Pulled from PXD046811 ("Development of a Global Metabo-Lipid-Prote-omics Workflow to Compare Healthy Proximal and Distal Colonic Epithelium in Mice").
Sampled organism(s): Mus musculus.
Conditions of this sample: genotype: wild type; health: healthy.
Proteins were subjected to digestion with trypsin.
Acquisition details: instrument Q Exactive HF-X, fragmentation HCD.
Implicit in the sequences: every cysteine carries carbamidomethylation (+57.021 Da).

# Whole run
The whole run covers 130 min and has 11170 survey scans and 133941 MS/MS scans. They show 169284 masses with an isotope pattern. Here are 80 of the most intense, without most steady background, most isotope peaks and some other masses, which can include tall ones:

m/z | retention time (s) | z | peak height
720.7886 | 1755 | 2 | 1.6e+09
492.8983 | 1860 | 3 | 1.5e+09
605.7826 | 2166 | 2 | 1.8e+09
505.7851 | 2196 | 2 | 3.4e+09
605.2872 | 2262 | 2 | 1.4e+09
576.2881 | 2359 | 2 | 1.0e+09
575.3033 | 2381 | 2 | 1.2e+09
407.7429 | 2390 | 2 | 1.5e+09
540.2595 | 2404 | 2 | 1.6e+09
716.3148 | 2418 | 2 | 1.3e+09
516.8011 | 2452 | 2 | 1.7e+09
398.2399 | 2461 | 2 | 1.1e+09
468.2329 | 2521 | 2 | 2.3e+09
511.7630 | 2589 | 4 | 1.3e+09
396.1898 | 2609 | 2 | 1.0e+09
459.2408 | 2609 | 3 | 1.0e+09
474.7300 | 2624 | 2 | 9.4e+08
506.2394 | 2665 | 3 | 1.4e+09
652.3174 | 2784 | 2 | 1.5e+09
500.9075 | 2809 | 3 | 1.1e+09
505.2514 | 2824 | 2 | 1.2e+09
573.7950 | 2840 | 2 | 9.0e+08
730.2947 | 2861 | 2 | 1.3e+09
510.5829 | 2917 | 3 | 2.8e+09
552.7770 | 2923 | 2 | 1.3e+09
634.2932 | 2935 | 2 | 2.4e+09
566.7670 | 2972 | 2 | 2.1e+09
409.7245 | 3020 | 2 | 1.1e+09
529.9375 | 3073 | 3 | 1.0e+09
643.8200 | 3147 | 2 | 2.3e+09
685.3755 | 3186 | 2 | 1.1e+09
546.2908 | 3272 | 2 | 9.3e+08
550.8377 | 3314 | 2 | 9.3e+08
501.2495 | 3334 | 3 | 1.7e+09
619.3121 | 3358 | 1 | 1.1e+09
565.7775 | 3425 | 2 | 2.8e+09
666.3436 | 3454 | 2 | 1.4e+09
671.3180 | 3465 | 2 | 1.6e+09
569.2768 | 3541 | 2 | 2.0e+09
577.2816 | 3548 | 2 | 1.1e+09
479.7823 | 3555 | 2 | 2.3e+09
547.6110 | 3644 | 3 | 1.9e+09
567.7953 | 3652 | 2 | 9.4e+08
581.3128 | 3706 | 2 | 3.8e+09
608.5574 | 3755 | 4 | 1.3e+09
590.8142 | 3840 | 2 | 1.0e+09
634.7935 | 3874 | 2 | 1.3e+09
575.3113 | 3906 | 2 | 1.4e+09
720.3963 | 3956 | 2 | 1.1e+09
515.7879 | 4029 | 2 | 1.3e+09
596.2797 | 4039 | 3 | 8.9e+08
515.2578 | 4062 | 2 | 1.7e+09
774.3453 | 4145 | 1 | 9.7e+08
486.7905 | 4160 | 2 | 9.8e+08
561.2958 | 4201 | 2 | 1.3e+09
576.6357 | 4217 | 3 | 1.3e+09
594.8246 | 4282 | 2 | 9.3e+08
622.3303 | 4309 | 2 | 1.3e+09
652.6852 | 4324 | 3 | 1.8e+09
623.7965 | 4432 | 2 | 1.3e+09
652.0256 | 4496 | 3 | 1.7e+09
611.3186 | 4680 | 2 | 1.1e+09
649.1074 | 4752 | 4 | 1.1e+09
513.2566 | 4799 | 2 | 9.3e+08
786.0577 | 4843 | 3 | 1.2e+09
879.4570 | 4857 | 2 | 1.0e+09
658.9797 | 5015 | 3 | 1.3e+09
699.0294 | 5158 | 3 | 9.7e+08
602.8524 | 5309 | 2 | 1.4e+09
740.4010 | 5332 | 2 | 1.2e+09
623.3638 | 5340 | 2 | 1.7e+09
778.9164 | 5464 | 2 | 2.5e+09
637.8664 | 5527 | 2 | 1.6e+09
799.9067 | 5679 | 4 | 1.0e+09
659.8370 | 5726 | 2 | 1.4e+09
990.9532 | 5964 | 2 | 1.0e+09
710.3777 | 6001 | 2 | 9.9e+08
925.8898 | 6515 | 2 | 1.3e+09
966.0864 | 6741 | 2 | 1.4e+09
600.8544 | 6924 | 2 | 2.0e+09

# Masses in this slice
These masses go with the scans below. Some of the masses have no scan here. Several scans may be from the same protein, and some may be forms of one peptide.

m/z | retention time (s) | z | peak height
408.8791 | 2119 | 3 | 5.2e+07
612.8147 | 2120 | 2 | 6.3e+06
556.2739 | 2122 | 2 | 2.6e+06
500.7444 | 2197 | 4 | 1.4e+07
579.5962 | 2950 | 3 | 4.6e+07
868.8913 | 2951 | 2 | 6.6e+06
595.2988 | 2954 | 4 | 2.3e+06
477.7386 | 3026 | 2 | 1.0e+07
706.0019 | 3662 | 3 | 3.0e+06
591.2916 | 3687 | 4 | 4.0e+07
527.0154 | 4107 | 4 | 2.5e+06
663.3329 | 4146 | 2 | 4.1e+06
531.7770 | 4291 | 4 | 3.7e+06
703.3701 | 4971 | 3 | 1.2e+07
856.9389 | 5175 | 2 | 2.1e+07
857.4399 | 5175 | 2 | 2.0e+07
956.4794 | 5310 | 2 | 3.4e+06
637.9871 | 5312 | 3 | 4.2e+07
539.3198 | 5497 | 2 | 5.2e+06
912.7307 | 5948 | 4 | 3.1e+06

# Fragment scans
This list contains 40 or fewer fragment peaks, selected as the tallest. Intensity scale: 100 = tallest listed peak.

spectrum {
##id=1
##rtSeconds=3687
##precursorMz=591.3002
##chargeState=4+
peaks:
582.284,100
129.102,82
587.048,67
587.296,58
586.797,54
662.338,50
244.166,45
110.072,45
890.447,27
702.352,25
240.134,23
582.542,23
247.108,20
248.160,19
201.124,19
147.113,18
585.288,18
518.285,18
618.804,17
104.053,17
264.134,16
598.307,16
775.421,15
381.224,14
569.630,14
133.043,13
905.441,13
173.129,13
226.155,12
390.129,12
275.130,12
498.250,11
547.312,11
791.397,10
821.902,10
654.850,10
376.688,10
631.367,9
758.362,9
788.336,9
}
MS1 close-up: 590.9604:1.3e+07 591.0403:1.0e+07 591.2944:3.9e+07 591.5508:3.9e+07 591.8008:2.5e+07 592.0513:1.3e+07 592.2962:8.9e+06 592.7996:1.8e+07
Possible identities: {"EKDNIRQEISIMNCLHHPK": "99%"}
From: Myosin light chain kinase, smooth muscle (Mylk, Q6PDN3)
Fragment assignments: 147.113: y1 +K; 244.166: y2 +P; 381.224: y3 +H; 518.285: y4 +H; 631.367: y5 +L; 791.397: y6 +C; 905.441: y7 +N; 618.804: y10^2 +SIM; 702.352: y17^3; 129.102: y1-H2O; 226.155: y2-H2O; 240.134: b2-H2O; 582.284: b5-H2O; 498.250: b8-H2O^2; 598.307: b10-H2O^2; 654.850: b11-H2O^2; 586.797: p-H2O^4; 587.048: p-NH3^4; 173.129: internal IS-CO; 201.124: internal IS; 104.053: Imm-M; 110.072: Imm-H; 133.043: Imm-C(cam); 587.296: p-NH3^4 13C

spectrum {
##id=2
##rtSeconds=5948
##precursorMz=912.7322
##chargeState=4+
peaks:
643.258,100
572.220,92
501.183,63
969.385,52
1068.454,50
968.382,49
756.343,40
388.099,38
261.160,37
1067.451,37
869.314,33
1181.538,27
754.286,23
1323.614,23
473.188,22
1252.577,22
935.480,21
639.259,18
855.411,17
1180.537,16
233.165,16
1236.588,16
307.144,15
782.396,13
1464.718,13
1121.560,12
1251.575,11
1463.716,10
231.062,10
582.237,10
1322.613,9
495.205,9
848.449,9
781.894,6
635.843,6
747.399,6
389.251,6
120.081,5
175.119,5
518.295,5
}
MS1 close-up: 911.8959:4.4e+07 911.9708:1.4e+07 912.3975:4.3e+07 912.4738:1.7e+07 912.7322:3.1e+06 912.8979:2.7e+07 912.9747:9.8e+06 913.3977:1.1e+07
Possible identities: no confident match

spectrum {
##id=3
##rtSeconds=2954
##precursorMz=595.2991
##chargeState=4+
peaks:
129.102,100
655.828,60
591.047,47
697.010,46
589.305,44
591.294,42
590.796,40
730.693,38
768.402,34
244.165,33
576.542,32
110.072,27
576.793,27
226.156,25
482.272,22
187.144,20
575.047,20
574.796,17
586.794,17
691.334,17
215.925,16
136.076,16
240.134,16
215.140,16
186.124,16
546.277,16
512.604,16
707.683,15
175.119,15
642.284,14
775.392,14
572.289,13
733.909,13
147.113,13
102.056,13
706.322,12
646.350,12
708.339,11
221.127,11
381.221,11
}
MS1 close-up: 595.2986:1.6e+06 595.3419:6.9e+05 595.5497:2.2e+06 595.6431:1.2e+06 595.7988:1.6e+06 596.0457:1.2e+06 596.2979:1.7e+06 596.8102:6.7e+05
Relative to scan 1, this peptide measures about 16.00 Da heavier. Recurring here: that scan's y1, y2 and y3. Moved by the same mass, divided by the ion's charge: scan 1's y17^3 to 707.683.
Possible identities: {"EKDNIRQEISIM(ox)NCLHHPK": "60%"}
From: Myosin light chain kinase, smooth muscle (Mylk, Q6PDN3), if the peptide is right
Fragment assignments: 147.113: y1 +K; 244.165: y2 +P; 381.221: y3 +H; 707.683: y17^3; 129.102: y1-H2O; 226.156: y2-H2O; 240.134: b2-H2O; 102.056: a1; 590.796: p-H2O^4; 591.047: p-NH3^4; 110.072: Imm-H; 591.294: p-NH3^4 13C

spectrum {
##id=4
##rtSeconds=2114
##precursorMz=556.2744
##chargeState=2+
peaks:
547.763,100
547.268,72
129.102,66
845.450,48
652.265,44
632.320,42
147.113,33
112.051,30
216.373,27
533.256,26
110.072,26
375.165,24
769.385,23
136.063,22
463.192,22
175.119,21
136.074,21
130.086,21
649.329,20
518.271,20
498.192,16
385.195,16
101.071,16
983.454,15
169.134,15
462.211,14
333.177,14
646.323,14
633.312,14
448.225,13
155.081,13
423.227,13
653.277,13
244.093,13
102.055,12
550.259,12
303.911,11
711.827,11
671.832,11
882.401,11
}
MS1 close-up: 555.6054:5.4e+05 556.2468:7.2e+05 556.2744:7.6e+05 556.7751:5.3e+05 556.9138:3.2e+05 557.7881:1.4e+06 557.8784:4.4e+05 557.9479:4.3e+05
Possible identities: {"QDVHVAEGEK": "99%"}
From: Myosin light chain kinase, smooth muscle (Mylk, Q6PDN3)
Fragment assignments: 147.113: y1 +K; 333.177: y3 +GE; 533.256: y5 +AE; 632.320: y6 +V; 769.385: y7 +H; 385.195: y7^2; 244.093: b2 +QD; 129.102: y1-H2O; 130.086: y1-NH3; 463.192: b4-NH3; 101.071: a1; 547.268: p-H2O^2; 547.763: p-NH3^2; 102.055: Imm-E; 110.072: Imm-H

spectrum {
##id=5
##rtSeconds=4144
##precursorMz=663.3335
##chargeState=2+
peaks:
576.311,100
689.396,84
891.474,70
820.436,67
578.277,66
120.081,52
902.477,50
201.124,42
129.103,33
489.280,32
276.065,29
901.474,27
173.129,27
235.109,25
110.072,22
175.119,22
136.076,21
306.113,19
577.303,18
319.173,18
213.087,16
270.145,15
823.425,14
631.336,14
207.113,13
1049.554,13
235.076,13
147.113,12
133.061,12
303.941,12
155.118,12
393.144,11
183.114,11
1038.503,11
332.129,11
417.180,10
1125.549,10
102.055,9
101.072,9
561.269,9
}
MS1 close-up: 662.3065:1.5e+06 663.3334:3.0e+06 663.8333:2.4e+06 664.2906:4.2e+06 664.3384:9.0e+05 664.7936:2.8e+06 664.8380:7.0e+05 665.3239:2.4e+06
Possible identities: {"LSSM(ox)AMISGLSGR": "99%"}
From: Myosin light chain kinase, smooth muscle (Mylk, Q6PDN3)
Fragment assignments: 175.119: y1 +R; 319.173: y3 +SG; 489.280: y5 +GL; 576.311: y6 +S; 689.396: y7 +I; 820.436: y8 +M; 891.474: y9 +A; 1038.503: y10 +M(ox); 1125.549: y11 +S; 201.124: b2 +LS; 183.114: b2-H2O; 270.145: b3-H2O; 417.180: b4-H2O; 173.129: a2; 631.336: p-CH4SO^2; 235.076: internal SM(ox); 306.113: internal SM(ox)A; 393.144: internal SSM(ox)A

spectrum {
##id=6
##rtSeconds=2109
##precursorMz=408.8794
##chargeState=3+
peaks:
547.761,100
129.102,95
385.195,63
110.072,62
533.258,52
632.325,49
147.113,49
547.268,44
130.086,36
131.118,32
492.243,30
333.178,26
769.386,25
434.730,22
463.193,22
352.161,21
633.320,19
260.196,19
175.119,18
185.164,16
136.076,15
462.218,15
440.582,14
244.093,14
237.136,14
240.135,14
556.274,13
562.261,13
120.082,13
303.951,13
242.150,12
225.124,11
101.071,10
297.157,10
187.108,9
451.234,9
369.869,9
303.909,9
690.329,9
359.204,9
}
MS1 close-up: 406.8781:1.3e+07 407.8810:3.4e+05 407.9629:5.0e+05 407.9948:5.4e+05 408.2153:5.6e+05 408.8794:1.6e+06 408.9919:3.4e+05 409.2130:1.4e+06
Relative to scan 4, this peptide measures about 113.08 Da heavier. Recurring here: that scan's y1, y3, y5, y6, y7 and y7^2.
Possible identities: {"LQDVHVAEGEK": "99%"}
From: Myosin light chain kinase, smooth muscle (Mylk, Q6PDN3)
Fragment assignments: 147.113: y1 +K; 333.178: y3 +GE; 462.218: y4 +E; 533.258: y5 +A; 632.325: y6 +V; 769.386: y7 +H; 385.195: y7^2; 434.730: y8^2 +V; 492.243: y9^2 +D; 556.274: y10^2 +Q; 242.150: b2 +LQ; 297.157: b5^2 +DVH; 129.102: y1-H2O; 130.086: y1-NH3; 547.268: y10-H2O^2; 547.761: y10-NH3^2; 225.124: b2-NH3; 237.136: internal VH; 244.093: internal QD; 352.161: internal DVH; 451.234: internal DVHV; 101.071: Imm-Q; 110.072: Imm-H

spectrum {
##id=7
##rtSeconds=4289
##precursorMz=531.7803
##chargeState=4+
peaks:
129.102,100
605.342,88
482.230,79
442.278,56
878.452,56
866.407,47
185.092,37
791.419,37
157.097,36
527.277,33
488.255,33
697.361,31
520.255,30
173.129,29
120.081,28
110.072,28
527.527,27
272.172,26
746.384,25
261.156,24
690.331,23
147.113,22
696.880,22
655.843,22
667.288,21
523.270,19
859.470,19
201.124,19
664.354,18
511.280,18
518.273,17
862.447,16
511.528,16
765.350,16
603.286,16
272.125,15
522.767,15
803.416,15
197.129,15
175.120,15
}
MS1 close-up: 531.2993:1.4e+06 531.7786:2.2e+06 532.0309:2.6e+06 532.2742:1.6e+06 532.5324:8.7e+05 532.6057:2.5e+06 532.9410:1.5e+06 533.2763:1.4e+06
Possible identities: {"QGIVHLDLKPENIM(ox)CVNK": "60%"}
From: Myosin light chain kinase, smooth muscle (Mylk, Q6PDN3), if the peptide is right
Fragment assignments: 147.113: y1 +K; 261.156: y2 +N; 520.255: y4 +CV; 667.288: y5 +M(ox); 129.102: y1-H2O; 518.273: b5-NH3; 746.384: b7-NH3; 859.470: b8-NH3; 664.354: b12-NH3^2; 527.277: p-H2O^4; 527.527: p-NH3^4; 110.072: Imm-H

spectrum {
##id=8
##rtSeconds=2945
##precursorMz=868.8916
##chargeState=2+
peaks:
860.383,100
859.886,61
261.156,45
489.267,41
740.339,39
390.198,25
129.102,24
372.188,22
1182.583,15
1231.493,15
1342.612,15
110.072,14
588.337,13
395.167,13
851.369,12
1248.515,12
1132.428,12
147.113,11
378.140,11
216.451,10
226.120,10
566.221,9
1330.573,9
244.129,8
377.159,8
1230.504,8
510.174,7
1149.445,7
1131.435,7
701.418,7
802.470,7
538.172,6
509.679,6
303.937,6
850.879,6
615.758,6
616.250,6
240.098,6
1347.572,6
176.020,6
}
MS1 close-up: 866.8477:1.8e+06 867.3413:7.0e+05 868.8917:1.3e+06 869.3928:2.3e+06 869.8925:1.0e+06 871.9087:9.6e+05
Possible identities: {"QEHCGCYTLVVENK": "99%"}
From: Myosin light chain kinase, smooth muscle (Mylk, Q6PDN3)
Fragment assignments: 147.113: y1 +K; 261.156: y2 +N; 390.198: y3 +E; 489.267: y4 +V; 588.337: y5 +V; 701.418: y6 +L; 802.470: y7 +T; 1182.583: y10 +GCY; 1342.612: y11 +C; 740.339: y12^2 +H; 395.167: b3 +QEH; 1149.445: b9; 1248.515: b10 +V; 1347.572: b11 +V; 129.102: y1-H2O; 244.129: y2-NH3; 372.188: y3-H2O; 240.098: b2-H2O; 377.159: b3-H2O; 378.140: b3-NH3; 538.172: b4-NH3; 509.679: b8-H2O^2; 510.174: b8-NH3^2; 1131.435: b9-H2O; 1132.428: b9-NH3; 566.221: b9-H2O^2; 1230.504: b10-H2O; 1231.493: b10-NH3; 615.758: b10-H2O^2; 616.250: b10-NH3^2; 859.886: p-H2O^2; 860.383: p-NH3^2; 110.072: Imm-H

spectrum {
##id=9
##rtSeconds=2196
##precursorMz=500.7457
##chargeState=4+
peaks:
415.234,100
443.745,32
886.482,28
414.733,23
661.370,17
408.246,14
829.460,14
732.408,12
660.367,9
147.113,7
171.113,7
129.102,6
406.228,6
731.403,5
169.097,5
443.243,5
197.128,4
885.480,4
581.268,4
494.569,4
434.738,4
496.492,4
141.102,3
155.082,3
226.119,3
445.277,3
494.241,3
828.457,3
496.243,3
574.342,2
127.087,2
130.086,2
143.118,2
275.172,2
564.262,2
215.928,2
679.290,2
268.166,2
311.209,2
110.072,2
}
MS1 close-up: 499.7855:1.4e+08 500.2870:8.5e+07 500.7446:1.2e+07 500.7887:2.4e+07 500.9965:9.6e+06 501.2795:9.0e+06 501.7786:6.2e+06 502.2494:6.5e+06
Possible identities: {"QIQESEHIKVEN(deam)GESGSK": "60%"}
From: Myosin light chain kinase, smooth muscle (Mylk, Q6PDN3), if the peptide is right
Fragment assignments: 147.113: y1 +K; 564.262: y6; 679.290: y7 +N(deam); 129.102: y1-H2O; 130.086: y1-NH3; 496.243: p-H2O^4; 496.492: p-NH3^4; 110.072: Imm-H

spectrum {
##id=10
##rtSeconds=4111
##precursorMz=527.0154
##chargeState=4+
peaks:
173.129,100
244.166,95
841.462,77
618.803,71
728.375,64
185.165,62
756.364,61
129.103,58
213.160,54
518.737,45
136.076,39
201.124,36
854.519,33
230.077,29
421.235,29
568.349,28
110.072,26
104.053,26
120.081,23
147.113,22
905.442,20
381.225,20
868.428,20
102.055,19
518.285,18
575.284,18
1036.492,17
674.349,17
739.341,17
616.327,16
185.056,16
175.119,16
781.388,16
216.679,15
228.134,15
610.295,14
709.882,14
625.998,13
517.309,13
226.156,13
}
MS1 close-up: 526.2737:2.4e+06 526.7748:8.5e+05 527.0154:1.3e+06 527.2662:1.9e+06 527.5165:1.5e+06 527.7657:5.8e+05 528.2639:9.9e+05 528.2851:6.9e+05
Against scan 1, this peptide measures about 257.14 Da lighter. Shared peaks include that scan's y1, y2, y3, y4, y7 and y10^2.
Possible identities: {"DNIRQEISIMNCLHHPK": "99%"}
From: Myosin light chain kinase, smooth muscle (Mylk, Q6PDN3)
Fragment assignments: 147.113: y1 +K; 244.166: y2 +P; 381.225: y3 +H; 518.285: y4 +H; 905.442: y7 +NCL; 1036.492: y8 +M; 575.284: y9^2 +I; 618.803: y10^2 +S; 625.998: y15^3; 230.077: b2 +DN; 756.364: b6; 129.103: y1-H2O; 226.156: y2-H2O; 610.295: b5-NH3; 739.341: b6-NH3; 728.375: a6; 102.055: Imm-E; 104.053: Imm-M; 110.072: Imm-H

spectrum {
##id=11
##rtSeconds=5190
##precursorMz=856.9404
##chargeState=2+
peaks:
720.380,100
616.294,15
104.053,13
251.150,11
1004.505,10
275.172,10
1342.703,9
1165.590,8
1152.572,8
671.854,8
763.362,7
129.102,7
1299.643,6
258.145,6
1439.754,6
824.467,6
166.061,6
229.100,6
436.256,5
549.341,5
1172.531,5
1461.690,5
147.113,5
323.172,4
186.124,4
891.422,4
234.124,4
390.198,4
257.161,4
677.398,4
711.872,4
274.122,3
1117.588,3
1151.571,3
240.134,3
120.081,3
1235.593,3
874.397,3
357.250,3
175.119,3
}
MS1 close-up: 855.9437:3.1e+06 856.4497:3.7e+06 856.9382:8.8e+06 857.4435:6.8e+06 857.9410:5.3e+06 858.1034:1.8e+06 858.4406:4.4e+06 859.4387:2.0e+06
Possible identities: {"AAMPPQIIQFPEDQK": "99%"}
From: Myosin light chain kinase, smooth muscle (Mylk, Q6PDN3)
Fragment assignments: 147.113: y1 +K; 275.172: y2 +Q; 390.198: y3 +D; 616.294: y5 +PE; 763.362: y6 +F; 891.422: y7 +Q; 1004.505: y8 +I; 1117.588: y9 +I; 1342.703: y11 +PQ; 671.854: y11^2; 1439.754: y12 +P; 720.380: y12^2; 274.122: b3 +AAM; 129.102: y1-H2O; 257.161: y2-H2O; 258.145: y2-NH3; 874.397: y7-NH3; 711.872: y12-NH3^2; 229.100: internal MP; 323.172: internal PPQ; 436.256: internal PPQI; 549.341: internal PPQII; 677.398: internal PPQIIQ; 104.053: Imm-M; 120.081: Imm-F

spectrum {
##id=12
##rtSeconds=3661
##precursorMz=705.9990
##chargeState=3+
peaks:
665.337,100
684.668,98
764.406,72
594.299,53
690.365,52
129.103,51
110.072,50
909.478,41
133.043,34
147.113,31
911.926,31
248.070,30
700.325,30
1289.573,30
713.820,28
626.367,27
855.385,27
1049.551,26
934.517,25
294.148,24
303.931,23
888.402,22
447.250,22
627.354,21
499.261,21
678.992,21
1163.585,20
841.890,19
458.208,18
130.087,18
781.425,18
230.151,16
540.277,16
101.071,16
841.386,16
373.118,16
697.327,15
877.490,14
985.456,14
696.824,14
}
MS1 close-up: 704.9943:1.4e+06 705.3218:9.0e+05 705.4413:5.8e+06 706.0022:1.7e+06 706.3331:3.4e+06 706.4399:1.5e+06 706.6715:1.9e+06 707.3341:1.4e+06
Possible identities: {"NRLDCTQCLQHPWLM(ox)K": "90%"}
From: Myosin light chain kinase, smooth muscle (Mylk, Q6PDN3)
Fragment assignments: 147.113: y1 +K; 294.148: y2 +M(ox); 690.365: y5 +PWL; 499.261: b4; 888.402: b7 +CTQ; 1289.573: b10 +CLQ; 713.820: b11^2 +H; 855.385: b13^2 +PW; 911.926: b14^2 +L; 985.456: b15^2 +M(ox); 129.103: y1-H2O; 130.087: y1-NH3; 230.151: y2-CH4SO; 626.367: y5-CH4SO; 684.668: p-CH4SO^3; 700.325: p-NH3^3; 101.071: Imm-Q; 110.072: Imm-H; 133.043: Imm-C(cam)

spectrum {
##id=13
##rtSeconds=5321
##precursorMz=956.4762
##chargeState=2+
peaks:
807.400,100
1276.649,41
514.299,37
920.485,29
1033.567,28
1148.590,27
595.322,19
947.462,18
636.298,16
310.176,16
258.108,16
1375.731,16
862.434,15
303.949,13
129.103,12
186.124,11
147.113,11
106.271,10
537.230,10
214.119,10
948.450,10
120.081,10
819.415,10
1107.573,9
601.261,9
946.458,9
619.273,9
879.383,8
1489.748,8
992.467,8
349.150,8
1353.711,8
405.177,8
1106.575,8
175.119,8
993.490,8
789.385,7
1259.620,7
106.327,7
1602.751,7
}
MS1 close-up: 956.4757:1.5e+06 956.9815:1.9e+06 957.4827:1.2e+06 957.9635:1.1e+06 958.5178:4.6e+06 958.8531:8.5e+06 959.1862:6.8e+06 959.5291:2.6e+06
Possible identities: {"STSFNVQDLLPDREYK": "99%"}
From: Myosin light chain kinase, smooth muscle (Mylk, Q6PDN3)
Fragment assignments: 147.113: y1 +K; 310.176: y2 +Y; 595.322: y4 +RE; 807.400: y6 +PD; 920.485: y7 +L; 1033.567: y8 +L; 1148.590: y9 +D; 1276.649: y10 +Q; 1375.731: y11 +V; 1489.748: y12 +N; 862.434: y14^2 +SF; 537.230: b5; 636.298: b6 +V; 879.383: b8 +QD; 992.467: b9 +L; 129.103: y1-H2O; 789.385: y6-H2O; 1259.620: y10-NH3; 258.108: b3-H2O; 405.177: b4-H2O; 619.273: b6-NH3; 947.462: p-H2O^2; 186.124: internal NV-CO; 214.119: internal NV; 349.150: internal SFN; 120.081: Imm-F

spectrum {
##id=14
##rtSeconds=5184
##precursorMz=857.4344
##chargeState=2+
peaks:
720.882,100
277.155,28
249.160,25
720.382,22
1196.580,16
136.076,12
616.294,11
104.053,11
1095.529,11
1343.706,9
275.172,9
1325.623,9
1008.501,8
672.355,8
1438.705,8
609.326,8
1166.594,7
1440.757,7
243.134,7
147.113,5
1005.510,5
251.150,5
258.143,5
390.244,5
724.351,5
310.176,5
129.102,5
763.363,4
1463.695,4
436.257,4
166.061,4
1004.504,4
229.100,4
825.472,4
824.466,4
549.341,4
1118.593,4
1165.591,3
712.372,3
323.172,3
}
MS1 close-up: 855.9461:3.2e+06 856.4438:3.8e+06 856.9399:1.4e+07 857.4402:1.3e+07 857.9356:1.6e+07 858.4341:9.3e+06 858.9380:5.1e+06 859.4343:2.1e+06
Against scan 11, this peptide measures about 0.99 Da heavier. Recurring here: that scan's y1, y2, y5 and y6. Moved by the same mass, divided by the ion's charge: that scan's y8 to 1005.510, y9 to 1118.593, y11 to 1343.706, y11^2 to 672.355, y12 to 1440.757.
Possible identities: {"AAMPPQIIQ(deam)FPEDQK": "95%"}
From: Myosin light chain kinase, smooth muscle (Mylk, Q6PDN3)
Fragment assignments: 147.113: y1 +K; 275.172: y2 +Q; 616.294: y5 +PED; 763.363: y6 +F; 1005.510: y8 +IQ(deam); 1118.593: y9 +I; 1343.706: y11 +PQ; 672.355: y11^2; 1440.757: y12 +P; 720.882: y12^2; 129.102: y1-H2O; 258.143: y2-NH3; 712.372: y12-NH3^2; 104.053: Imm-M

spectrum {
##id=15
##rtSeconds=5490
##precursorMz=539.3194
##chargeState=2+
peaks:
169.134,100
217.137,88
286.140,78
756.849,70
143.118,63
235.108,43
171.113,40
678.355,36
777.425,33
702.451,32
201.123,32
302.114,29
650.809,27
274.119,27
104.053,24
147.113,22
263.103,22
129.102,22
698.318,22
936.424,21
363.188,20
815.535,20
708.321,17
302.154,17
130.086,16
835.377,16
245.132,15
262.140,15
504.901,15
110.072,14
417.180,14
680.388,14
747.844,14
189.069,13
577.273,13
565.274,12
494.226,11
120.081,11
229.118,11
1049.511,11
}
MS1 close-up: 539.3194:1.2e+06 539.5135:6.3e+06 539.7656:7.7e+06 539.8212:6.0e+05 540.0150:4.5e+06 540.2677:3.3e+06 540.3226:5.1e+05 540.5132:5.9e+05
Possible identities: {"DFISNLLKK": "98%"}
From: Myosin light chain kinase, smooth muscle (Mylk, Q6PDN3)
Fragment assignments: 147.113: y1 +K; 702.451: y6; 815.535: y7 +I; 263.103: b2 +DF; 129.102: y1-H2O; 130.086: y1-NH3; 235.108: a2; 120.081: Imm-F
Probably co-isolated: IMGLDLPDGGHLTHGFMTDK, 4+, precursor 539.51. Ions: 245.132: b2; 262.140: y2; 302.154: b3; 363.188: y3; 494.226: y4; 698.318: y6; 835.377: y7; 936.424: y8; 1049.511: y9

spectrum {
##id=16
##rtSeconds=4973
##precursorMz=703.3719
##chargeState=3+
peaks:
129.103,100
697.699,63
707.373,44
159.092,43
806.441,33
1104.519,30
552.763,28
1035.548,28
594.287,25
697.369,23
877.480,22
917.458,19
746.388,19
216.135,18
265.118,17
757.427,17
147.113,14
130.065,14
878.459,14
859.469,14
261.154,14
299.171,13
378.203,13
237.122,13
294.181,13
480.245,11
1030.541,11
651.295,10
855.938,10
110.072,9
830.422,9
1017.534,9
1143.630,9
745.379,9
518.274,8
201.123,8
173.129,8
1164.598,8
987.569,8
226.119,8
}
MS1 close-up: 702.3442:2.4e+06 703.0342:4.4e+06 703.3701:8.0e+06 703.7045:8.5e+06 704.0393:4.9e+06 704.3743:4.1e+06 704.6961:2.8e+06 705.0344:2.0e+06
Possible identities: {"QGIVHLDLKPENIMCVNK": "90%"}
From: Myosin light chain kinase, smooth muscle (Mylk, Q6PDN3)
Fragment assignments: 147.113: y1 +K; 261.154: y2 +N; 651.295: y5 +MCV; 1104.519: y9; 552.763: y9^2; 855.938: y14^2; 299.171: b3 +QGI; 129.103: y1-H2O; 518.274: b5-NH3; 746.388: b7-NH3; 859.469: b8-NH3; 987.569: b9-NH3; 697.369: p-H2O^3; 697.699: p-NH3^3; 110.072: Imm-H

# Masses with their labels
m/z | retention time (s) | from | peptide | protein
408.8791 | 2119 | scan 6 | LQDVHVAEGEK | Mylk
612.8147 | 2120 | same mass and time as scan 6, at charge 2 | LQDVHVAEGEK | Mylk
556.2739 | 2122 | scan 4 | QDVHVAEGEK | Mylk
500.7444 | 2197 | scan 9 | QIQESEHIKVEN(deam)GESGSK (uncertain) | Mylk, if the peptide is right
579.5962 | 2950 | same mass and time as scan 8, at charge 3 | QEHCGCYTLVVENK | Mylk
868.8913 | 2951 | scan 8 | QEHCGCYTLVVENK | Mylk
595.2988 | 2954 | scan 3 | EKDNIRQEISIM(ox)NCLHHPK (uncertain) | Mylk, if the peptide is right
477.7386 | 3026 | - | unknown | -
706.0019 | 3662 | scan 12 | NRLDCTQCLQHPWLM(ox)K | Mylk
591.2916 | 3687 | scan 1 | EKDNIRQEISIMNCLHHPK | Mylk
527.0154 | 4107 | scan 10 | DNIRQEISIMNCLHHPK | Mylk
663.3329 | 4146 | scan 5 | LSSM(ox)AMISGLSGR | Mylk
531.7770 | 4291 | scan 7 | QGIVHLDLKPENIM(ox)CVNK (uncertain) | Mylk, if the peptide is right
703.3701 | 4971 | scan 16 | QGIVHLDLKPENIMCVNK | Mylk
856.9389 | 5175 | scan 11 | AAMPPQIIQFPEDQK | Mylk
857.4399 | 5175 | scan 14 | AAMPPQIIQ(deam)FPEDQK | Mylk
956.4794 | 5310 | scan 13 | STSFNVQDLLPDREYK | Mylk
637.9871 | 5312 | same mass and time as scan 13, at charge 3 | STSFNVQDLLPDREYK | Mylk
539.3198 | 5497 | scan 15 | DFISNLLKK | Mylk
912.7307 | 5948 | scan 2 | unknown | -

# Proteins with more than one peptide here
- Scans 1, 4, 5, 6, 8, 10, 11, 12, 13, 14, 15 and 16: 11 peptides of Myosin light chain kinase, smooth muscle (Mylk, Q6PDN3). These scans cover residues 1126-1136, 1256-1270, 1324-1337, 1408-1423, 1524-1542, 1601-1618, 1716-1724, 1728-1743 and 1780-1792 of its 1941 residues. Scans 3, 7 and 9 may belong here too.